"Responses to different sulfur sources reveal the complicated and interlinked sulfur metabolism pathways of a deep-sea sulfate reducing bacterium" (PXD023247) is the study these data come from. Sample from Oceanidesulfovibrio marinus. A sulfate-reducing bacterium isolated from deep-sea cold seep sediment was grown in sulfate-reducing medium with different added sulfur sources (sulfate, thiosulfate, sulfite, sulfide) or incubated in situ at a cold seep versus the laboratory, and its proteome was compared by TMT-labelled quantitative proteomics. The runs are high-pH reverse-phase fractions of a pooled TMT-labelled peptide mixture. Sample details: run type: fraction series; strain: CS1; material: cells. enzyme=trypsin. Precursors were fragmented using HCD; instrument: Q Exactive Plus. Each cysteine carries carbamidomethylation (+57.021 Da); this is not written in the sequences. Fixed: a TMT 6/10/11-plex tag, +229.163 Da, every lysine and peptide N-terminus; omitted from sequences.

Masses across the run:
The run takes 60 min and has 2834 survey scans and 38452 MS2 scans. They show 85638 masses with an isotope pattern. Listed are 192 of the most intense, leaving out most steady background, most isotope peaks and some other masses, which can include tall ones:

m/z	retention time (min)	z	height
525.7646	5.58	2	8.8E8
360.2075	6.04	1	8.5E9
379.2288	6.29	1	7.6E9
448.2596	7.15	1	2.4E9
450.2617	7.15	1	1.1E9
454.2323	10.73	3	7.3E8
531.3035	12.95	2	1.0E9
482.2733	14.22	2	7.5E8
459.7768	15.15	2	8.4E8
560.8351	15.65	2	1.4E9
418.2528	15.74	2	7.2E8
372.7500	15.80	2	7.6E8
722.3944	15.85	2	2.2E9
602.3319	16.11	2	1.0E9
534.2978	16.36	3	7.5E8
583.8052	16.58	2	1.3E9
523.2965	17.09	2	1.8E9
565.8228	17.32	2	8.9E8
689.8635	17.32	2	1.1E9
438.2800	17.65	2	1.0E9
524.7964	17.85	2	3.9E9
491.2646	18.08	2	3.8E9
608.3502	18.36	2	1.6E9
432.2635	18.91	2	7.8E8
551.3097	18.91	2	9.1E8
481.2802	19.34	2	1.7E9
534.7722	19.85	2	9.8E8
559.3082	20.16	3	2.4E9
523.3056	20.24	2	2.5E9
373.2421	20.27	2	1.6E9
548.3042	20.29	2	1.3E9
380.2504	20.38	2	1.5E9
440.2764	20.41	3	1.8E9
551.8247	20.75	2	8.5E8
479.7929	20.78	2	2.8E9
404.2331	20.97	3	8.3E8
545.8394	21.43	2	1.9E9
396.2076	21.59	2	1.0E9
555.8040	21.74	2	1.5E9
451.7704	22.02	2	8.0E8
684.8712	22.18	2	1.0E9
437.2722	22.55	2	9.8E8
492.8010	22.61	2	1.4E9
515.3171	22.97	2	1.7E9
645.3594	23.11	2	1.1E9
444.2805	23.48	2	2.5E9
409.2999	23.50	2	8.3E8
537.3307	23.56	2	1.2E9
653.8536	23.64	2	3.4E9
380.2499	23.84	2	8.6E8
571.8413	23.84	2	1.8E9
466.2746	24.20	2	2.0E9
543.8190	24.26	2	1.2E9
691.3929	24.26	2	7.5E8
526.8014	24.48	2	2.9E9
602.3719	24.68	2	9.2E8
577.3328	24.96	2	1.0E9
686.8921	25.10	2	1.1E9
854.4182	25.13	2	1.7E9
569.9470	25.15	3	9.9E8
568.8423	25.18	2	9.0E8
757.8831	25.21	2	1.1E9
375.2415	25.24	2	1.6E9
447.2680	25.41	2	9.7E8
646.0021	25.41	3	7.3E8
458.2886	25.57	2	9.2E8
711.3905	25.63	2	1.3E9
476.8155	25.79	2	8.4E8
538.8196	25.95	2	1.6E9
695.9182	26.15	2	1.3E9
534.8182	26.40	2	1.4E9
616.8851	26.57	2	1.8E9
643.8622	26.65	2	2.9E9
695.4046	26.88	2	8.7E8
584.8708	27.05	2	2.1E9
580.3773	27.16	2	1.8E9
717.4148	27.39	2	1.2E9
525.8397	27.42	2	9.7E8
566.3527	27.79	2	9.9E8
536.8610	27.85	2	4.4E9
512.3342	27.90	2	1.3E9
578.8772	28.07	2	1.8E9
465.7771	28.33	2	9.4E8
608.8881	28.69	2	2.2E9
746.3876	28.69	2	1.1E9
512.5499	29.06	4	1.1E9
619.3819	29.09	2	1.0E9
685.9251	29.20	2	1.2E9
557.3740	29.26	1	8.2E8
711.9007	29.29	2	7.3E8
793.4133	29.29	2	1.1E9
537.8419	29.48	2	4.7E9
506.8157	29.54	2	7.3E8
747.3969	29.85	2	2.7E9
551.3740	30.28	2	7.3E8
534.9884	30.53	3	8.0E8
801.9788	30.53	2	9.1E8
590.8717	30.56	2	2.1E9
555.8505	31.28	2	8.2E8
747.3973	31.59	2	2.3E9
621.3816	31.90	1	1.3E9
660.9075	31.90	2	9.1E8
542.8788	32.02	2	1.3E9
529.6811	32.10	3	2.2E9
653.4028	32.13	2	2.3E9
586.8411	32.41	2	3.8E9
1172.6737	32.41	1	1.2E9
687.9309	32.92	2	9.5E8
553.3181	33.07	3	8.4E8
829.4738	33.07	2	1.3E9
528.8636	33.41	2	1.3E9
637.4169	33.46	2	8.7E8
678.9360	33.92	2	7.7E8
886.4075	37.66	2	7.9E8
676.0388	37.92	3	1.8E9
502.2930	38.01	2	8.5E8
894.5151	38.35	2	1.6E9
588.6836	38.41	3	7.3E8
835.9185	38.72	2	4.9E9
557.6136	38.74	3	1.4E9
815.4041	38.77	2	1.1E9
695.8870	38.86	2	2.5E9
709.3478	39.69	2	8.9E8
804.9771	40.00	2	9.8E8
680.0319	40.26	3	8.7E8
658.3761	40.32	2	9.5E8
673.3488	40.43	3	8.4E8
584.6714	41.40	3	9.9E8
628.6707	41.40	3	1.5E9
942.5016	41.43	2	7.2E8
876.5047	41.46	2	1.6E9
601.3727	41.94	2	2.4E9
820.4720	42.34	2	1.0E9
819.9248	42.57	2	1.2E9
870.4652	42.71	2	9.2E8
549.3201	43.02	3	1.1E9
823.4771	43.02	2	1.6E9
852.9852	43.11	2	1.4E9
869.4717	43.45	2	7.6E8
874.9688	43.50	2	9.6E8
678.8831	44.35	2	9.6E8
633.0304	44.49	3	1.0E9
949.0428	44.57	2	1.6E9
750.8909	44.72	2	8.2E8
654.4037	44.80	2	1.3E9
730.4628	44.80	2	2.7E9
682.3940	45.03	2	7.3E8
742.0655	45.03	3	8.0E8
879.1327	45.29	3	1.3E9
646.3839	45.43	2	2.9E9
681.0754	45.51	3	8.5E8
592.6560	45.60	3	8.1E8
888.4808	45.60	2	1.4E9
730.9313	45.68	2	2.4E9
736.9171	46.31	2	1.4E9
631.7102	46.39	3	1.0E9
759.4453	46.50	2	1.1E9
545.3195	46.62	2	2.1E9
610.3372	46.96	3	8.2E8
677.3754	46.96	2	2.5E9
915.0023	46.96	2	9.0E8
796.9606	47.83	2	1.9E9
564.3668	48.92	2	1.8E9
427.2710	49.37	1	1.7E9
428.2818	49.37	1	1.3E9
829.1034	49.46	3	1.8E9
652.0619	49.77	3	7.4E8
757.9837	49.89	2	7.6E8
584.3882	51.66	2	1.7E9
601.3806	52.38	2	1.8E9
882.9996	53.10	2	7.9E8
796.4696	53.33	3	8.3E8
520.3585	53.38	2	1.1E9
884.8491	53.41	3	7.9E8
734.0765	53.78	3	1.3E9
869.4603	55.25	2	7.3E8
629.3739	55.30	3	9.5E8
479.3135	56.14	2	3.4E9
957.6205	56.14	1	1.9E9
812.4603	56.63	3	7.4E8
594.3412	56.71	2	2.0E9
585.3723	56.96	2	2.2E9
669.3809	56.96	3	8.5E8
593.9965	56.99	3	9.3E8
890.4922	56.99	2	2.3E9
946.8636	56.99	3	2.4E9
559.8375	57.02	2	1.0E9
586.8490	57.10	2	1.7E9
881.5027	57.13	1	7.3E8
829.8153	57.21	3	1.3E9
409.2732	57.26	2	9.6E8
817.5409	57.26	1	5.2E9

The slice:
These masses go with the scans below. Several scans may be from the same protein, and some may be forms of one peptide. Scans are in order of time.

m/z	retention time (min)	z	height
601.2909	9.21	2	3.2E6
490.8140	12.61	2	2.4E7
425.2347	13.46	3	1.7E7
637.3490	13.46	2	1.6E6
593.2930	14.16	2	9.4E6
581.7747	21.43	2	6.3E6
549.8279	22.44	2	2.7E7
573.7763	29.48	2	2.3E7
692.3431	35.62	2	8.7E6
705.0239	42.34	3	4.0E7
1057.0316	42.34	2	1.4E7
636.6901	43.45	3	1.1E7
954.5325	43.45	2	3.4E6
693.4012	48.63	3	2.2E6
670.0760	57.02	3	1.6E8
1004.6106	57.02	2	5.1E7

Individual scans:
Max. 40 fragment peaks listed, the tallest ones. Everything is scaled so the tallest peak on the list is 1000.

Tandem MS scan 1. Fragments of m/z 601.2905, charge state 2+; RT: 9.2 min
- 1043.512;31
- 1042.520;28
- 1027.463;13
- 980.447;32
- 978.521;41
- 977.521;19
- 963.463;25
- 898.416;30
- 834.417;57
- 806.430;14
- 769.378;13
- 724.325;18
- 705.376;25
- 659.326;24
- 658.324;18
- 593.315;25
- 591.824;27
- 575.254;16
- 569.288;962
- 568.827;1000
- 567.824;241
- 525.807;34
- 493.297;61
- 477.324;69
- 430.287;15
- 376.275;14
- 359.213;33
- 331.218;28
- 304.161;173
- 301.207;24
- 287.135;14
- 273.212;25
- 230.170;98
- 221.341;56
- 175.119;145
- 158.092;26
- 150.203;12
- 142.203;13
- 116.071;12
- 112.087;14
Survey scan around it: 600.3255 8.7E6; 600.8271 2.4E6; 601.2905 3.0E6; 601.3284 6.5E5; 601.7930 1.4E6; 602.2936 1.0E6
Interpretation: AM[Oxidation]YSAEER
Match confidence: fairly confident, 90%
Other contenders: none found
Protein: HAMP domain-containing protein (E8L03_09070, A0ABX6NH38)
Annotated peaks:
- 1043.512;31 "n/a"
- 1042.520;28 "n/a"
- 1027.463;13 "b7"
- 980.447;32 "n/a"
- 978.521;41 "n/a"
- 977.521;19 "n/a"
- 963.463;25 "b7-CH4SO"
- 898.416;30 "b6"
- 834.417;57 "b6-CH4SO"
- 806.430;14 "n/a"
- 769.378;13 "b5"
- 724.325;18 "n/a"
- 705.376;25 "b5-CH4SO"
- 659.326;24 "n/a"
- 658.324;18 "n/a"
- 593.315;25 "n/a"
- 591.824;27 "n/a"
- 575.254;16 "n/a"
- 569.288;962 "precursor-CH4SO^2"
- 568.827;1000 "n/a"
- 567.824;241 "n/a"
- 525.807;34 "n/a"
- 493.297;61 "n/a"
- 477.324;69 "n/a"
- 430.287;15 "n/a"
- 376.275;14 "n/a"
- 359.213;33 "n/a"
- 331.218;28 "n/a"
- 304.161;173 "y2"
- 301.207;24 "b1"
- 287.135;14 "y2-NH3"
- 273.212;25 "a1"
- 230.170;98 "intact tag"
- 221.341;56 "n/a"
- 175.119;145 "y1"
- 158.092;26 "y1-NH3"
- 150.203;12 "n/a"
- 142.203;13 "n/a"
- 116.071;12 "n/a"
- 112.087;14 "R-NH3 immonium"

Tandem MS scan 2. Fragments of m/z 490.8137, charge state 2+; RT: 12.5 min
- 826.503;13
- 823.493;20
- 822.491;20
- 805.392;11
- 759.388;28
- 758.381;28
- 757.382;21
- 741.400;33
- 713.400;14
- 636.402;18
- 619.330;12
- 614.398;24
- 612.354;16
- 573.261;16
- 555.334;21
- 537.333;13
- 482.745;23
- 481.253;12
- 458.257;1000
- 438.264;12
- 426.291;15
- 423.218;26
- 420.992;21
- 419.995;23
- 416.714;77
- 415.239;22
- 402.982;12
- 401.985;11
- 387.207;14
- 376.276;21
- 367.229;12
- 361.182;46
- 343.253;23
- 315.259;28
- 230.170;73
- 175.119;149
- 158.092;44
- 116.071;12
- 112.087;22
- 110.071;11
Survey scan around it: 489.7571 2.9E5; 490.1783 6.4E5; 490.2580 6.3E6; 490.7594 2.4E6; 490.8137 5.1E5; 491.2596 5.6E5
Interpretation: HAVVIGR
Match confidence: fairly confident, 90%
Other contenders: none found
Protein: Bifunctional protein FolD (folD, A0ABX6NIS6)
Annotated peaks:
- 826.503;13 "n/a"
- 823.493;20 "n/a"
- 822.491;20 "n/a"
- 805.392;11 "n/a"
- 759.388;28 "n/a"
- 758.381;28 "n/a"
- 757.382;21 "n/a"
- 741.400;33 "n/a"
- 713.400;14 "n/a"
- 636.402;18 "b4"
- 619.330;12 "n/a"
- 614.398;24 "y6"
- 612.354;16 "n/a"
- 573.261;16 "n/a"
- 555.334;21 "n/a"
- 537.333;13 "b3"
- 482.745;23 "n/a"
- 481.253;12 "n/a"
- 458.257;1000 "n/a"
- 438.264;12 "b2"
- 426.291;15 "n/a"
- 423.218;26 "n/a"
- 420.992;21 "n/a"
- 419.995;23 "n/a"
- 416.714;77 "n/a"
- 415.239;22 "n/a"
- 402.982;12 "n/a"
- 401.985;11 "n/a"
- 387.207;14 "n/a"
- 376.276;21 "n/a"
- 367.229;12 "b1"
- 361.182;46 "n/a"
- 343.253;23 "n/a"
- 315.259;28 "n/a"
- 230.170;73 "intact tag"
- 175.119;149 "y1"
- 158.092;44 "y1-NH3"
- 116.071;12 "n/a"
- 112.087;22 "R-NH3 immonium"
- 110.071;11 "H immonium"

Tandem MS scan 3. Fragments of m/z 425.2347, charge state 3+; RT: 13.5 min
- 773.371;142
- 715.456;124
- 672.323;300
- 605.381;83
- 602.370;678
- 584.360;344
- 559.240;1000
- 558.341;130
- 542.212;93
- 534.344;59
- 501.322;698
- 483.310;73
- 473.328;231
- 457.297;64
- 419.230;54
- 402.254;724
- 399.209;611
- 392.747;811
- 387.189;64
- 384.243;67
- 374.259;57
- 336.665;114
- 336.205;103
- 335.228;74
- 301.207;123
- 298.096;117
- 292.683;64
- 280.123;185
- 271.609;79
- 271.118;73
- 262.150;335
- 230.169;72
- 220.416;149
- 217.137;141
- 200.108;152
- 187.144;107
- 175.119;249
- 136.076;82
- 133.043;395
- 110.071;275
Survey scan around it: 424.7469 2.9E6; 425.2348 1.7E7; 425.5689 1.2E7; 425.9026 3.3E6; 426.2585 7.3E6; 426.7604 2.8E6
Interpretation: ATVTLCHSR
Match confidence: confident, 99%
Other contenders: none found
Protein: Bifunctional protein FolD (folD, A0ABX6NIS6)
Annotated peaks:
- 773.371;142 "y6"
- 715.456;124 "b5"
- 672.323;300 "y5"
- 605.381;83 "n/a"
- 602.370;678 "b4"
- 584.360;344 "b4-H2O"
- 559.240;1000 "y4"
- 558.341;130 "n/a"
- 542.212;93 "y4-NH3"
- 534.344;59 "n/a"
- 501.322;698 "b3"
- 483.310;73 "b3-H2O"
- 473.328;231 "a3"
- 457.297;64 "n/a"
- 419.230;54 "precursor-H2O^3"
- 402.254;724 "b2"
- 399.209;611 "y3"
- 392.747;811 "n/a"
- 387.189;64 "y6^2"
- 384.243;67 "b2-H2O"
- 374.259;57 "a2"
- 336.665;114 "y5^2"
- 336.205;103 "n/a"
- 335.228;74 "n/a"
- 301.207;123 "b1"
- 298.096;117 "int. CH"
- 292.683;64 "n/a"
- 280.123;185 "y4^2"
- 271.609;79 "y4-NH3^2"
- 271.118;73 "y4-H2O^2"
- 262.150;335 "y2"
- 230.169;72 "intact tag"
- 220.416;149 "n/a"
- 217.137;141 "n/a"
- 200.108;152 "y3^2"
- 187.144;107 "n/a"
- 175.119;249 "y1"
- 136.076;82 "n/a"
- 133.043;395 "C(cam) immonium"
- 110.071;275 "H immonium"

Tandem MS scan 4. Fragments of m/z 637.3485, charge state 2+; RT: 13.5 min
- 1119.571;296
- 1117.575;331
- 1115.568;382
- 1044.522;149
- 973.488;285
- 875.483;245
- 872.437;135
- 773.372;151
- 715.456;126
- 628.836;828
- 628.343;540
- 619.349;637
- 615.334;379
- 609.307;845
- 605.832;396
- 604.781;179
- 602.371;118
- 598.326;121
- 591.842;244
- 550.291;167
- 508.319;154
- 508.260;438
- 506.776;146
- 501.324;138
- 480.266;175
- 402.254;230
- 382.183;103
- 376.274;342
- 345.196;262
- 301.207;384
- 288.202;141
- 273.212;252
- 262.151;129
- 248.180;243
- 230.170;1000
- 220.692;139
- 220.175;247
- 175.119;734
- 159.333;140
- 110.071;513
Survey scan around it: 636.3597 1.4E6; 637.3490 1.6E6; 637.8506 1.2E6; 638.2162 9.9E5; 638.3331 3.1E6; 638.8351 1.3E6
Same neutral mass as scan 3, in a different charge state and at about the same time. The peaks in common include that scan's b1, b2, b3, b4, b5, y1, y2 and y6.
Interpretation: ATVTLCHSR
Match confidence: confident, 99%
Other contenders: none found
Protein: Bifunctional protein FolD (folD, A0ABX6NIS6)
Annotated peaks:
- 1119.571;296 "n/a"
- 1117.575;331 "n/a"
- 1115.568;382 "n/a"
- 1044.522;149 "n/a"
- 973.488;285 "y8"
- 875.483;245 "b6"
- 872.437;135 "y7"
- 773.372;151 "y6"
- 715.456;126 "b5"
- 628.836;828 "precursor-NH3^2"
- 628.343;540 "precursor-H2O^2"
- 619.349;637 "n/a"
- 615.334;379 "n/a"
- 609.307;845 "n/a"
- 605.832;396 "n/a"
- 604.781;179 "n/a"
- 602.371;118 "b4"
- 598.326;121 "n/a"
- 591.842;244 "n/a"
- 550.291;167 "b8^2"
- 508.319;154 "n/a"
- 508.260;438 "n/a"
- 506.776;146 "b7^2"
- 501.324;138 "b3"
- 480.266;175 "n/a"
- 402.254;230 "b2"
- 382.183;103 "y3-NH3"
- 376.274;342 "n/a"
- 345.196;262 "n/a"
- 301.207;384 "b1"
- 288.202;141 "n/a"
- 273.212;252 "a1"
- 262.151;129 "y2"
- 248.180;243 "n/a"
- 230.170;1000 "intact tag"
- 220.692;139 "n/a"
- 220.175;247 "n/a"
- 175.119;734 "y1"
- 159.333;140 "n/a"
- 110.071;513 "H immonium"

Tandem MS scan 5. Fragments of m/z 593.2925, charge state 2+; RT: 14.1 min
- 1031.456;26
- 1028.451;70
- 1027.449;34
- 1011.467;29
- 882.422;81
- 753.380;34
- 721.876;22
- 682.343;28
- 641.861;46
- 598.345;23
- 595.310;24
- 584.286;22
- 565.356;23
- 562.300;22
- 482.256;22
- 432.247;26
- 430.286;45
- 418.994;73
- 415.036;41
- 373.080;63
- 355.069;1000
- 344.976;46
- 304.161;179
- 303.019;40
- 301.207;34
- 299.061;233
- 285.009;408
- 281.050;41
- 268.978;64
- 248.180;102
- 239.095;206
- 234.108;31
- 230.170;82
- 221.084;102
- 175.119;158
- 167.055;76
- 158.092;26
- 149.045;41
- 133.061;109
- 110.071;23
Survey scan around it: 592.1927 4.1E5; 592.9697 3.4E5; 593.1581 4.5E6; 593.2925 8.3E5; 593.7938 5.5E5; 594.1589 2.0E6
Against scan 1, this peptide measures about 16.00 Da lighter. Recurring here: scan 1's b1, y1 and y2. Shifted by that mass: scan 1's b5 to 753.380, b6 to 882.422, b7 to 1011.467.
Interpretation: AMYSAEER
Match confidence: confident, 99%
Other contenders: none found
Protein: HAMP domain-containing protein (E8L03_09070, A0ABX6NH38)
Annotated peaks:
- 1031.456;26 "n/a"
- 1028.451;70 "n/a"
- 1027.449;34 "n/a"
- 1011.467;29 "b7"
- 882.422;81 "b6"
- 753.380;34 "b5"
- 721.876;22 "n/a"
- 682.343;28 "b4"
- 641.861;46 "n/a"
- 598.345;23 "n/a"
- 595.310;24 "b3"
- 584.286;22 "precursor-H2O^2"
- 565.356;23 "n/a"
- 562.300;22 "n/a"
- 482.256;22 "n/a"
- 432.247;26 "b2"
- 430.286;45 "n/a"
- 418.994;73 "n/a"
- 415.036;41 "n/a"
- 373.080;63 "n/a"
- 355.069;1000 "n/a"
- 344.976;46 "n/a"
- 304.161;179 "y2"
- 303.019;40 "n/a"
- 301.207;34 "b1"
- 299.061;233 "n/a"
- 285.009;408 "n/a"
- 281.050;41 "n/a"
- 268.978;64 "n/a"
- 248.180;102 "n/a"
- 239.095;206 "n/a"
- 234.108;31 "n/a"
- 230.170;82 "intact tag"
- 221.084;102 "n/a"
- 175.119;158 "y1"
- 167.055;76 "n/a"
- 158.092;26 "y1-NH3"
- 149.045;41 "n/a"
- 133.061;109 "n/a"
- 110.071;23 "n/a"

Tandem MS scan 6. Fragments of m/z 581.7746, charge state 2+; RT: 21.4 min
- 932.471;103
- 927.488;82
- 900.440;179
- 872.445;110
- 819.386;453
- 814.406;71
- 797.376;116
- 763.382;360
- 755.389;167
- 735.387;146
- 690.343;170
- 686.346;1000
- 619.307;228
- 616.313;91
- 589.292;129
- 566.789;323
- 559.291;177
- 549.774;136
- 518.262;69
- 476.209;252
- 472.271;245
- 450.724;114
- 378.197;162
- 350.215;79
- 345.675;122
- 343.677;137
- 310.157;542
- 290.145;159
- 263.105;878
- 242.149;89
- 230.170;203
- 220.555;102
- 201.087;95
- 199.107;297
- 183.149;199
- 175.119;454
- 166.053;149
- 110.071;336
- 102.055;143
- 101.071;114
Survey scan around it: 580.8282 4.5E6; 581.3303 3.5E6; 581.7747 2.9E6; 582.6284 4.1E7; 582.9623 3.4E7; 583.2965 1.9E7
Interpretation: DVDGFHPM[Oxidation]
Match confidence: confident, 99%
Other contenders: none found
Protein: Bifunctional protein FolD (folD, A0ABX6NIS6)
Annotated peaks:
- 932.471;103 "n/a"
- 927.488;82 "n/a"
- 900.440;179 "b6"
- 872.445;110 "a6"
- 819.386;453 "n/a"
- 814.406;71 "n/a"
- 797.376;116 "n/a"
- 763.382;360 "b5"
- 755.389;167 "n/a"
- 735.387;146 "a5"
- 690.343;170 "n/a"
- 686.346;1000 "n/a"
- 619.307;228 "n/a"
- 616.313;91 "b4"
- 589.292;129 "n/a"
- 566.789;323 "n/a"
- 559.291;177 "b3"
- 549.774;136 "precursor-CH4SO^2"
- 518.262;69 "n/a"
- 476.209;252 "n/a"
- 472.271;245 "n/a"
- 450.724;114 "b6^2"
- 378.197;162 "n/a"
- 350.215;79 "n/a"
- 345.675;122 "n/a"
- 343.677;137 "n/a"
- 310.157;542 "n/a"
- 290.145;159 "n/a"
- 263.105;878 "y2"
- 242.149;89 "n/a"
- 230.170;203 "intact tag"
- 220.555;102 "n/a"
- 201.087;95 "n/a"
- 199.107;297 "y2-CH4SO"
- 183.149;199 "n/a"
- 175.119;454 "n/a"
- 166.053;149 "y1"
- 110.071;336 "H immonium"
- 102.055;143 "y1-CH4SO"
- 101.071;114 "n/a"

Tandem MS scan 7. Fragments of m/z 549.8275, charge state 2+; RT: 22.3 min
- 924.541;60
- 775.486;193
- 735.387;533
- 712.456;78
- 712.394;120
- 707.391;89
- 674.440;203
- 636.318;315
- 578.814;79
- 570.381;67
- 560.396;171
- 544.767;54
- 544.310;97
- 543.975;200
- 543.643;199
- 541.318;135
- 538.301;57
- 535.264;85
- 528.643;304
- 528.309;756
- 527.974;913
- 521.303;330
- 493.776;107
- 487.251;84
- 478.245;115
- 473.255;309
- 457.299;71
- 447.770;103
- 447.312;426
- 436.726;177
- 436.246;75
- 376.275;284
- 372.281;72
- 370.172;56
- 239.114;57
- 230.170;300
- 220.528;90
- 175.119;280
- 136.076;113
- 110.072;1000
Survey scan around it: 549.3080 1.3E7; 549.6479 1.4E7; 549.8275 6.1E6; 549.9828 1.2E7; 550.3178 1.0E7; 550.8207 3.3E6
Interpretation: NIIAAPDR
Match confidence: fairly confident, 90%
Other contenders: none found
Protein: HAMP domain-containing protein (E8L03_09070, A0ABX6NH38)
Annotated peaks:
- 924.541;60 "b7"
- 775.486;193 "n/a"
- 735.387;533 "n/a"
- 712.456;78 "b5"
- 712.394;120 "n/a"
- 707.391;89 "n/a"
- 674.440;203 "n/a"
- 636.318;315 "n/a"
- 578.814;79 "n/a"
- 570.381;67 "b3"
- 560.396;171 "n/a"
- 544.767;54 "n/a"
- 544.310;97 "n/a"
- 543.975;200 "n/a"
- 543.643;199 "n/a"
- 541.318;135 "precursor-NH3^2"
- 538.301;57 "n/a"
- 535.264;85 "n/a"
- 528.643;304 "n/a"
- 528.309;756 "n/a"
- 527.974;913 "n/a"
- 521.303;330 "n/a"
- 493.776;107 "n/a"
- 487.251;84 "n/a"
- 478.245;115 "n/a"
- 473.255;309 "n/a"
- 457.299;71 "b2"
- 447.770;103 "n/a"
- 447.312;426 "n/a"
- 436.726;177 "n/a"
- 436.246;75 "n/a"
- 376.275;284 "n/a"
- 372.281;72 "n/a"
- 370.172;56 "y3-NH3"
- 239.114;57 "n/a"
- 230.170;300 "intact tag"
- 220.528;90 "n/a"
- 175.119;280 "y1"
- 136.076;113 "n/a"
- 110.072;1000 "n/a"
Apparently also in the isolation window: QDYVHTNLAK, charge 3, m/z 549.65; its peaks: 376.275 (y1) | 447.312 (y2) | 473.255 (b2) | 560.396 (y3) | 636.318 (b3) | 674.440 (y4) | 735.387 (b4) | 775.486 (y5)

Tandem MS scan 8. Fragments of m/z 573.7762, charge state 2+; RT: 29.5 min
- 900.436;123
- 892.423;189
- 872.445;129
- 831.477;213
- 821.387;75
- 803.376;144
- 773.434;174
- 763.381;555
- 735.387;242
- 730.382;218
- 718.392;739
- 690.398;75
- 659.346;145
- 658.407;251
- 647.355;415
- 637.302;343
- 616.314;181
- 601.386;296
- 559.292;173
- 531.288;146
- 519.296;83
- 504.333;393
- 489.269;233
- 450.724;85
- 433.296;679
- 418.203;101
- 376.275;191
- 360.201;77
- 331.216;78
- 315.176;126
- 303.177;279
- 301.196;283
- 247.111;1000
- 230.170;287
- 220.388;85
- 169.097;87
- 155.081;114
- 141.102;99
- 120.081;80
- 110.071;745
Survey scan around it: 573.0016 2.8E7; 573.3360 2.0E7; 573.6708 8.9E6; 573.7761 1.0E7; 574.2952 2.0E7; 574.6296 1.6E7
Against scan 6, this peptide measures about 16.00 Da lighter. The peaks in common include scan 6's b3, b4, b5, b6 and b6^2. Moved by the same mass: that scan's y2 to 247.111.
Interpretation: DVDGFHPM
Match confidence: fairly confident, 95%
Other contenders: none found
Protein: Bifunctional protein FolD (folD, A0ABX6NIS6)
Annotated peaks:
- 900.436;123 "b6"
- 892.423;189 "n/a"
- 872.445;129 "a6"
- 831.477;213 "n/a"
- 821.387;75 "n/a"
- 803.376;144 "n/a"
- 773.434;174 "n/a"
- 763.381;555 "b5"
- 735.387;242 "a5"
- 730.382;218 "n/a"
- 718.392;739 "n/a"
- 690.398;75 "n/a"
- 659.346;145 "n/a"
- 658.407;251 "n/a"
- 647.355;415 "n/a"
- 637.302;343 "n/a"
- 616.314;181 "b4"
- 601.386;296 "n/a"
- 559.292;173 "b3"
- 531.288;146 "n/a"
- 519.296;83 "n/a"
- 504.333;393 "n/a"
- 489.269;233 "n/a"
- 450.724;85 "b6^2"
- 433.296;679 "n/a"
- 418.203;101 "n/a"
- 376.275;191 "n/a"
- 360.201;77 "n/a"
- 331.216;78 "n/a"
- 315.176;126 "n/a"
- 303.177;279 "n/a"
- 301.196;283 "n/a"
- 247.111;1000 "y2"
- 230.170;287 "intact tag"
- 220.388;85 "n/a"
- 169.097;87 "n/a"
- 155.081;114 "n/a"
- 141.102;99 "n/a"
- 120.081;80 "F immonium"
- 110.071;745 "H immonium"

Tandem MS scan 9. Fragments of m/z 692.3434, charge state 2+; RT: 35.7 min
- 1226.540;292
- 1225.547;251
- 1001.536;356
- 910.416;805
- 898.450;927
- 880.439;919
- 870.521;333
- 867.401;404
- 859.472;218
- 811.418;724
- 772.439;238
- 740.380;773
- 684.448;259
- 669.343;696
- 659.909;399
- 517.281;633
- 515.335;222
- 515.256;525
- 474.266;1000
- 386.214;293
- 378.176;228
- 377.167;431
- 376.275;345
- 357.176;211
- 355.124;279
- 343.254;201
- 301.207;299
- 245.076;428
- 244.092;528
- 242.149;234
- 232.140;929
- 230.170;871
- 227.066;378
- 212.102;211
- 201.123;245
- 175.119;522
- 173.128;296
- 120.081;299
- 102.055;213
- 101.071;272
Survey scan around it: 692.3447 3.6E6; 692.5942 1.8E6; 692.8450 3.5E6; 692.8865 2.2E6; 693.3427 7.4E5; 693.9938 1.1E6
Interpretation: ATDFMDIEGR
Match confidence: confident, 99%
Other contenders: none found
Protein: HAMP domain-containing protein (E8L03_09070, A0ABX6NH38)
Annotated peaks:
- 1226.540;292 "n/a"
- 1225.547;251 "n/a"
- 1001.536;356 "n/a"
- 910.416;805 "b6"
- 898.450;927 "n/a"
- 880.439;919 "n/a"
- 870.521;333 "n/a"
- 867.401;404 "y7"
- 859.472;218 "n/a"
- 811.418;724 "n/a"
- 772.439;238 "n/a"
- 740.380;773 "n/a"
- 684.448;259 "n/a"
- 669.343;696 "n/a"
- 659.909;399 "n/a"
- 517.281;633 "b3"
- 515.335;222 "n/a"
- 515.256;525 "n/a"
- 474.266;1000 "y4"
- 386.214;293 "n/a"
- 378.176;228 "n/a"
- 377.167;431 "n/a"
- 376.275;345 "n/a"
- 357.176;211 "n/a"
- 355.124;279 "n/a"
- 343.254;201 "n/a"
- 301.207;299 "b1"
- 245.076;428 "n/a"
- 244.092;528 "n/a"
- 242.149;234 "n/a"
- 232.140;929 "y2"
- 230.170;871 "intact tag"
- 227.066;378 "n/a"
- 212.102;211 "n/a"
- 201.123;245 "n/a"
- 175.119;522 "y1"
- 173.128;296 "n/a"
- 120.081;299 "F immonium"
- 102.055;213 "E immonium"
- 101.071;272 "n/a"

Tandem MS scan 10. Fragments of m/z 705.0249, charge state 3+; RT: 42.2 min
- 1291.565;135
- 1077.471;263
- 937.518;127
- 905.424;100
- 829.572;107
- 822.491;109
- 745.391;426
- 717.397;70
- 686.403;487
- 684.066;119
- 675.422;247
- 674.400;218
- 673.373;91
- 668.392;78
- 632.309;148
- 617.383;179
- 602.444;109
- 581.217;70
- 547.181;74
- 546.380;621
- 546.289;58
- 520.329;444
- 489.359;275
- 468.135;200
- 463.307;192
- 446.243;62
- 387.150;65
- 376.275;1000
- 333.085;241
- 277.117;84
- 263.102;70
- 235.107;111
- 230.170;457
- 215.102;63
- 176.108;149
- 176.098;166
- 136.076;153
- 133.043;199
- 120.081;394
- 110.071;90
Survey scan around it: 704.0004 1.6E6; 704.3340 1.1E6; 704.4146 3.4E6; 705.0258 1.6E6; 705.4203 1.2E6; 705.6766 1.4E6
Interpretation: TDEGLCGDVDFEGLK
Match confidence: confident, 99%
Other contenders: none found
Protein: Bifunctional protein FolD (folD, A0ABX6NIS6)
Annotated peaks:
- 1291.565;135 "b10"
- 1077.471;263 "b8"
- 937.518;127 "y6"
- 905.424;100 "b6"
- 829.572;107 "n/a"
- 822.491;109 "y5"
- 745.391;426 "b5"
- 717.397;70 "a5"
- 686.403;487 "n/a"
- 684.066;119 "n/a"
- 675.422;247 "y4"
- 674.400;218 "n/a"
- 673.373;91 "n/a"
- 668.392;78 "n/a"
- 632.309;148 "b4"
- 617.383;179 "n/a"
- 602.444;109 "n/a"
- 581.217;70 "n/a"
- 547.181;74 "n/a"
- 546.380;621 "y3"
- 546.289;58 "n/a"
- 520.329;444 "n/a"
- 489.359;275 "y2"
- 468.135;200 "n/a"
- 463.307;192 "n/a"
- 446.243;62 "b2"
- 387.150;65 "int. GDVD"
- 376.275;1000 "y1"
- 333.085;241 "int. CGD"
- 277.117;84 "int. FE"
- 263.102;70 "int. DF"
- 235.107;111 "int. DF-CO"
- 230.170;457 "intact tag"
- 215.102;63 "int. DV"
- 176.108;149 "n/a"
- 176.098;166 "n/a"
- 136.076;153 "n/a"
- 133.043;199 "C(cam) immonium"
- 120.081;394 "F immonium"
- 110.071;90 "n/a"

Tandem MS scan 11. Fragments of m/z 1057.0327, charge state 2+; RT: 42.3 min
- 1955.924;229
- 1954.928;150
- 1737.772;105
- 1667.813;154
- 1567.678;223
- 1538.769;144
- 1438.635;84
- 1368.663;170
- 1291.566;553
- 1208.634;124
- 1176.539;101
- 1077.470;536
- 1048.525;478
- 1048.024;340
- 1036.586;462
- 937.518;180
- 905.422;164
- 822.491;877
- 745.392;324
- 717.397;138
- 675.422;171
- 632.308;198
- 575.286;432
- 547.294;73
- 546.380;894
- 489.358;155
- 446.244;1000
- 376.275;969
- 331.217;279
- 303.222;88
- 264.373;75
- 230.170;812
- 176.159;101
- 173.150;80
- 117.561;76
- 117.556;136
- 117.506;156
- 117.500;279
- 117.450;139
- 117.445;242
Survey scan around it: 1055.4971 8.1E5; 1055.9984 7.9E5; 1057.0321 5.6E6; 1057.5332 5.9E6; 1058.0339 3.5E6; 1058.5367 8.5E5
Same neutral mass as scan 10, at another charge and at about the same time. Recurring here: scan 10's b8, b10, y1, y2, y3, y4, y5 and y6.
Interpretation: TDEGLCGDVDFEGLK
Match confidence: confident, 99%
Other contenders: none found
Protein: Bifunctional protein FolD (folD, A0ABX6NIS6)
Annotated peaks:
- 1955.924;229 "n/a"
- 1954.928;150 "n/a"
- 1737.772;105 "b14"
- 1667.813;154 "y13"
- 1567.678;223 "b12"
- 1538.769;144 "y12"
- 1438.635;84 "b11"
- 1368.663;170 "y10"
- 1291.566;553 "b10"
- 1208.634;124 "y9"
- 1176.539;101 "b9"
- 1077.470;536 "b8"
- 1048.525;478 "precursor-H2O^2 iso1"
- 1048.024;340 "precursor-H2O^2"
- 1036.586;462 "y7"
- 937.518;180 "y6"
- 905.422;164 "b6"
- 822.491;877 "y5"
- 745.392;324 "b5"
- 717.397;138 "a5"
- 675.422;171 "y4"
- 632.308;198 "b4"
- 575.286;432 "b3"
- 547.294;73 "a3"
- 546.380;894 "y3"
- 489.358;155 "y2"
- 446.244;1000 "b2"
- 376.275;969 "y1"
- 331.217;279 "b1"
- 303.222;88 "a1"
- 264.373;75 "n/a"
- 230.170;812 "intact tag"
- 176.159;101 "n/a"
- 173.150;80 "n/a"
- 117.561;76 "n/a"
- 117.556;136 "n/a"
- 117.506;156 "n/a"
- 117.500;279 "n/a"
- 117.450;139 "n/a"
- 117.445;242 "n/a"

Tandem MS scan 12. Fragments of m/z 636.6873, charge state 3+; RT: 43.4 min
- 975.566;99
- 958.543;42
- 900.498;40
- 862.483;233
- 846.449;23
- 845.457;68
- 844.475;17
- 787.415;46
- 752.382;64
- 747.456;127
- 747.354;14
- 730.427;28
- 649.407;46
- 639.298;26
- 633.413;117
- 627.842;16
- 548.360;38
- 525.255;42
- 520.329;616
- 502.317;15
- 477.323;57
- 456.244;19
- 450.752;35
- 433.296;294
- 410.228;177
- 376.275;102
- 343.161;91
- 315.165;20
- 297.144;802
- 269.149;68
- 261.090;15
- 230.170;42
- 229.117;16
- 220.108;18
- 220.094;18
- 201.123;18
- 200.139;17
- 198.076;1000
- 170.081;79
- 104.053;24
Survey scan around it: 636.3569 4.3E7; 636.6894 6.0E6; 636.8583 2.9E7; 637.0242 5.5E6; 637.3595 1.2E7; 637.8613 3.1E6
Interpretation: ENISNLMEVTATK
Match confidence: fairly confident, 90%
Other contenders: none found
Protein: HAMP domain-containing protein (E8L03_09070, A0ABX6NH38)
Annotated peaks:
- 975.566;99 "n/a"
- 958.543;42 "n/a"
- 900.498;40 "b6"
- 862.483;233 "n/a"
- 846.449;23 "n/a"
- 845.457;68 "n/a"
- 844.475;17 "n/a"
- 787.415;46 "b5"
- 752.382;64 "n/a"
- 747.456;127 "n/a"
- 747.354;14 "n/a"
- 730.427;28 "n/a"
- 649.407;46 "y4"
- 639.298;26 "n/a"
- 633.413;117 "n/a"
- 627.842;16 "n/a"
- 548.360;38 "y3"
- 525.255;42 "n/a"
- 520.329;616 "n/a"
- 502.317;15 "n/a"
- 477.323;57 "y2"
- 456.244;19 "n/a"
- 450.752;35 "n/a"
- 433.296;294 "n/a"
- 410.228;177 "n/a"
- 376.275;102 "y1"
- 343.161;91 "n/a"
- 315.165;20 "n/a"
- 297.144;802 "n/a"
- 269.149;68 "n/a"
- 261.090;15 "n/a"
- 230.170;42 "intact tag"
- 229.117;16 "n/a"
- 220.108;18 "n/a"
- 220.094;18 "n/a"
- 201.123;18 "n/a"
- 200.139;17 "n/a"
- 198.076;1000 "n/a"
- 170.081;79 "n/a"
- 104.053;24 "M immonium"

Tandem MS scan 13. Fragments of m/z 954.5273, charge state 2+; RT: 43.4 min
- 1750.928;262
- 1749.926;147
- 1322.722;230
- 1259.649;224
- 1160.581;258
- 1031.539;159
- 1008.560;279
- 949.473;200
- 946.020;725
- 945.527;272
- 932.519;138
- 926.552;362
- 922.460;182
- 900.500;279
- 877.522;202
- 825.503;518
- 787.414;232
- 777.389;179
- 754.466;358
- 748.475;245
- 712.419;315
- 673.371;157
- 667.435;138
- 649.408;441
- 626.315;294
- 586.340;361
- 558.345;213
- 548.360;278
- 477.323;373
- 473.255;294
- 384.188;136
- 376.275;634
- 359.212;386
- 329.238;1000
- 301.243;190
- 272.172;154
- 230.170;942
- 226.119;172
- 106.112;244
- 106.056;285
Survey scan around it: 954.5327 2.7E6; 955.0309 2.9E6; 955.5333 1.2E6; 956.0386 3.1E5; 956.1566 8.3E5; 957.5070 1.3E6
The same neutral mass as scan 12, at another charge and at about the same time. The peaks in common include that scan's b5, b6, y1, y2, y3 and y4.
Interpretation: ENISNLMEVTATK
Match confidence: confident, 99%
Other contenders: none found
Protein: HAMP domain-containing protein (E8L03_09070, A0ABX6NH38)
Annotated peaks:
- 1750.928;262 "n/a"
- 1749.926;147 "n/a"
- 1322.722;230 "y10"
- 1259.649;224 "b9"
- 1160.581;258 "b8"
- 1031.539;159 "b7"
- 1008.560;279 "y7"
- 949.473;200 "n/a"
- 946.020;725 "precursor-NH3^2"
- 945.527;272 "precursor-H2O^2"
- 932.519;138 "n/a"
- 926.552;362 "n/a"
- 922.460;182 "n/a"
- 900.500;279 "b6"
- 877.522;202 "y6"
- 825.503;518 "n/a"
- 787.414;232 "b5"
- 777.389;179 "n/a"
- 754.466;358 "n/a"
- 748.475;245 "y5"
- 712.419;315 "n/a"
- 673.371;157 "b4"
- 667.435;138 "n/a"
- 649.408;441 "y4"
- 626.315;294 "n/a"
- 586.340;361 "b3"
- 558.345;213 "a3"
- 548.360;278 "y3"
- 477.323;373 "y2"
- 473.255;294 "b2"
- 384.188;136 "n/a"
- 376.275;634 "y1"
- 359.212;386 "b1"
- 329.238;1000 "n/a"
- 301.243;190 "n/a"
- 272.172;154 "n/a"
- 230.170;942 "intact tag"
- 226.119;172 "n/a"
- 106.112;244 "n/a"
- 106.056;285 "n/a"

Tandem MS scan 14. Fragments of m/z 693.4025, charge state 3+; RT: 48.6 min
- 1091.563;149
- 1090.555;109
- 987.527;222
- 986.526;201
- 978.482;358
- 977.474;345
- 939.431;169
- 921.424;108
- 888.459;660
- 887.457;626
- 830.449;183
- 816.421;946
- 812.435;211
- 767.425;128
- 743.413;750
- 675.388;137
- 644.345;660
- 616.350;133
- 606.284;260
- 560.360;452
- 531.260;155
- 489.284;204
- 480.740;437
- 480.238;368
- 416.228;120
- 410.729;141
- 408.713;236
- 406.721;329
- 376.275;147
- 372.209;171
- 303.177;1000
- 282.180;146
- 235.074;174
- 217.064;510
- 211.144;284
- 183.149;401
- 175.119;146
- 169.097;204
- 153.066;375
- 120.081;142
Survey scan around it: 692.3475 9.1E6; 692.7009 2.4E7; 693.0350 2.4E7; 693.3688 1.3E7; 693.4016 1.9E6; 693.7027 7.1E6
Interpretation: HLDATPLLEAIDPSK
Match confidence: fairly confident, 90%
Other contenders: none found
Protein: Bifunctional protein FolD (folD, A0ABX6NIS6)
Annotated peaks:
- 1091.563;149 "n/a"
- 1090.555;109 "n/a"
- 987.527;222 "n/a"
- 986.526;201 "n/a"
- 978.482;358 "n/a"
- 977.474;345 "n/a"
- 939.431;169 "n/a"
- 921.424;108 "n/a"
- 888.459;660 "n/a"
- 887.457;626 "n/a"
- 830.449;183 "n/a"
- 816.421;946 "n/a"
- 812.435;211 "n/a"
- 767.425;128 "b5"
- 743.413;750 "n/a"
- 675.388;137 "y4"
- 644.345;660 "n/a"
- 616.350;133 "n/a"
- 606.284;260 "n/a"
- 560.360;452 "y3"
- 531.260;155 "n/a"
- 489.284;204 "b7^2"
- 480.740;437 "n/a"
- 480.238;368 "n/a"
- 416.228;120 "n/a"
- 410.729;141 "n/a"
- 408.713;236 "n/a"
- 406.721;329 "n/a"
- 376.275;147 "y1"
- 372.209;171 "n/a"
- 303.177;1000 "n/a"
- 282.180;146 "n/a"
- 235.074;174 "n/a"
- 217.064;510 "n/a"
- 211.144;284 "n/a"
- 183.149;401 "n/a"
- 175.119;146 "n/a"
- 169.097;204 "n/a"
- 153.066;375 "n/a"
- 120.081;142 "n/a"
Apparently also in the isolation window: DEGIVSM[Oxidation]LVAPLSTDQR, charge 3, m/z 692.70; its peaks: 175.119 (y1) | 303.177 (y2) | 531.260 (b3) | 606.284 (y5) | 644.345 (b4) | 743.413 (b5) | 816.421 (y7) | 830.449 (b6) | 887.457 (y8) | 977.474 (b7) | 986.526 (y9)

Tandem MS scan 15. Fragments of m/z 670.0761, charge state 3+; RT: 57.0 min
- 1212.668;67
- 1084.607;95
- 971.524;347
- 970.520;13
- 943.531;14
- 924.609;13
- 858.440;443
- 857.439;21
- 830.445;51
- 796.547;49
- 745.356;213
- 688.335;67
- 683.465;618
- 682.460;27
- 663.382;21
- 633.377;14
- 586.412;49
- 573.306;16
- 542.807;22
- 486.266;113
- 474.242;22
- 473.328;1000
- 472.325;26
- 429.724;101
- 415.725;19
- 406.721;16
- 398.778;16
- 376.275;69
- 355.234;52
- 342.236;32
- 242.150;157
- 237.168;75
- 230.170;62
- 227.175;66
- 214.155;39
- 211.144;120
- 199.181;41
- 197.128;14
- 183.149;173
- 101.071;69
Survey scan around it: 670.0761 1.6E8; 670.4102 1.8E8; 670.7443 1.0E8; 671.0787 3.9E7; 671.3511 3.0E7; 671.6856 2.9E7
Interpretation: EDVDGILLQLPLPK
Match confidence: confident, 99%
Other contenders: none found
Protein: Bifunctional protein FolD (folD, A0ABX6NIS6)
Annotated peaks:
- 1212.668;67 "b9"
- 1084.607;95 "b8"
- 971.524;347 "b7"
- 970.520;13 "n/a"
- 943.531;14 "a7"
- 924.609;13 "y6"
- 858.440;443 "b6"
- 857.439;21 "n/a"
- 830.445;51 "a6"
- 796.547;49 "y5"
- 745.356;213 "b5"
- 688.335;67 "b4"
- 683.465;618 "y4"
- 682.460;27 "n/a"
- 663.382;21 "n/a"
- 633.377;14 "n/a"
- 586.412;49 "y3"
- 573.306;16 "b3"
- 542.807;22 "n/a"
- 486.266;113 "n/a"
- 474.242;22 "b2"
- 473.328;1000 "y2"
- 472.325;26 "n/a"
- 429.724;101 "n/a"
- 415.725;19 "n/a"
- 406.721;16 "n/a"
- 398.778;16 "y5^2"
- 376.275;69 "y1"
- 355.234;52 "int. LLQ"
- 342.236;32 "y4^2"
- 242.150;157 "int. LQ"
- 237.168;75 "y2^2"
- 230.170;62 "intact tag"
- 227.175;66 "int. IL"
- 214.155;39 "int. LQ-CO"
- 211.144;120 "int. LP"
- 199.181;41 "int. IL-CO"
- 197.128;14 "n/a"
- 183.149;173 "int. LP-CO"
- 101.071;69 "Q immonium"

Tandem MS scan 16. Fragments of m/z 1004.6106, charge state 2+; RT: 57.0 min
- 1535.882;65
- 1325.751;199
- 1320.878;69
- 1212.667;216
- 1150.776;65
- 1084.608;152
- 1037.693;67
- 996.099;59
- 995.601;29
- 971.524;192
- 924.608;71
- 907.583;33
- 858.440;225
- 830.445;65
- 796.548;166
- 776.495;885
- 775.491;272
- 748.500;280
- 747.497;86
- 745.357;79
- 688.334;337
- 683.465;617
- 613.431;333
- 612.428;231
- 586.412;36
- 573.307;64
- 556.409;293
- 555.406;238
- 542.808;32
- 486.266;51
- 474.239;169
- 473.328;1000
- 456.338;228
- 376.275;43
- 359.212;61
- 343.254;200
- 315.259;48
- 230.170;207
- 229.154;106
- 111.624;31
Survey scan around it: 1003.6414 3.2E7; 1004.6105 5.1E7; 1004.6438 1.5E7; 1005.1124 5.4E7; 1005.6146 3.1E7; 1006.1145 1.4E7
The same neutral mass as scan 15, at another charge and at about the same time. Recurring here: scan 15's b8, b9, y1, y2, y3, y4, y5 and y6.
Interpretation: EDVDGILLQLPLPK
Match confidence: confident, 99%
Other contenders: none found
Protein: Bifunctional protein FolD (folD, A0ABX6NIS6)
Annotated peaks:
- 1535.882;65 "b12"
- 1325.751;199 "b10"
- 1320.878;69 "y10"
- 1212.667;216 "b9"
- 1150.776;65 "y8"
- 1084.608;152 "b8"
- 1037.693;67 "y7"
- 996.099;59 "precursor-NH3^2"
- 995.601;29 "precursor-H2O^2"
- 971.524;192 "b7"
- 924.608;71 "y6"
- 907.583;33 "y6-NH3"
- 858.440;225 "b6"
- 830.445;65 "a6"
- 796.548;166 "y5"
- 776.495;885 "n/a"
- 775.491;272 "n/a"
- 748.500;280 "n/a"
- 747.497;86 "n/a"
- 745.357;79 "b5"
- 688.334;337 "b4"
- 683.465;617 "y4"
- 613.431;333 "n/a"
- 612.428;231 "n/a"
- 586.412;36 "y3"
- 573.307;64 "b3"
- 556.409;293 "n/a"
- 555.406;238 "n/a"
- 542.808;32 "n/a"
- 486.266;51 "n/a"
- 474.239;169 "b2"
- 473.328;1000 "y2"
- 456.338;228 "n/a"
- 376.275;43 "y1"
- 359.212;61 "b1"
- 343.254;200 "n/a"
- 315.259;48 "n/a"
- 230.170;207 "intact tag"
- 229.154;106 "n/a"
- 111.624;31 "n/a"

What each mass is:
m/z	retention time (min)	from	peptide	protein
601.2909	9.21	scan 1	AM[Oxidation]YSAEER	HAMP domain-containing protein (A0ABX6NH38)
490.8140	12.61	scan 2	HAVVIGR	folD
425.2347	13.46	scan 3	ATVTLCHSR	folD
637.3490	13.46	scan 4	ATVTLCHSR	folD
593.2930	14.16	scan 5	AMYSAEER	HAMP domain-containing protein (A0ABX6NH38)
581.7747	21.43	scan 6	DVDGFHPM[Oxidation]	folD
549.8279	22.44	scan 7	NIIAAPDR	HAMP domain-containing protein (A0ABX6NH38)
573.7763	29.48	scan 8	DVDGFHPM	folD
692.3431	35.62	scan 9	ATDFMDIEGR	HAMP domain-containing protein (A0ABX6NH38)
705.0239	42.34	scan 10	TDEGLCGDVDFEGLK	folD
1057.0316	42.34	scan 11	TDEGLCGDVDFEGLK	folD
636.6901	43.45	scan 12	ENISNLMEVTATK	HAMP domain-containing protein (A0ABX6NH38)
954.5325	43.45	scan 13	ENISNLMEVTATK	HAMP domain-containing protein (A0ABX6NH38)
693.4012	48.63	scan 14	HLDATPLLEAIDPSK	folD
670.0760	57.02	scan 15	EDVDGILLQLPLPK	folD
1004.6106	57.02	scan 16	EDVDGILLQLPLPK	folD

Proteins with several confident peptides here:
- Scans 1, 5, 7, 9, 12 and 13: 4 peptides of HAMP domain-containing protein (E8L03_09070, A0ABX6NH38). These scans cover residues 35-42, 146-155, 249-256 and 423-435 of its 683 residues.
- Scans 2, 3, 4, 6, 8, 10, 11, 14, 15 and 16: 6 peptides of Bifunctional protein FolD (folD, A0ABX6NIS6). These scans cover residues 88-124, 159-165, 186-194 and 237-251 of its 287 residues.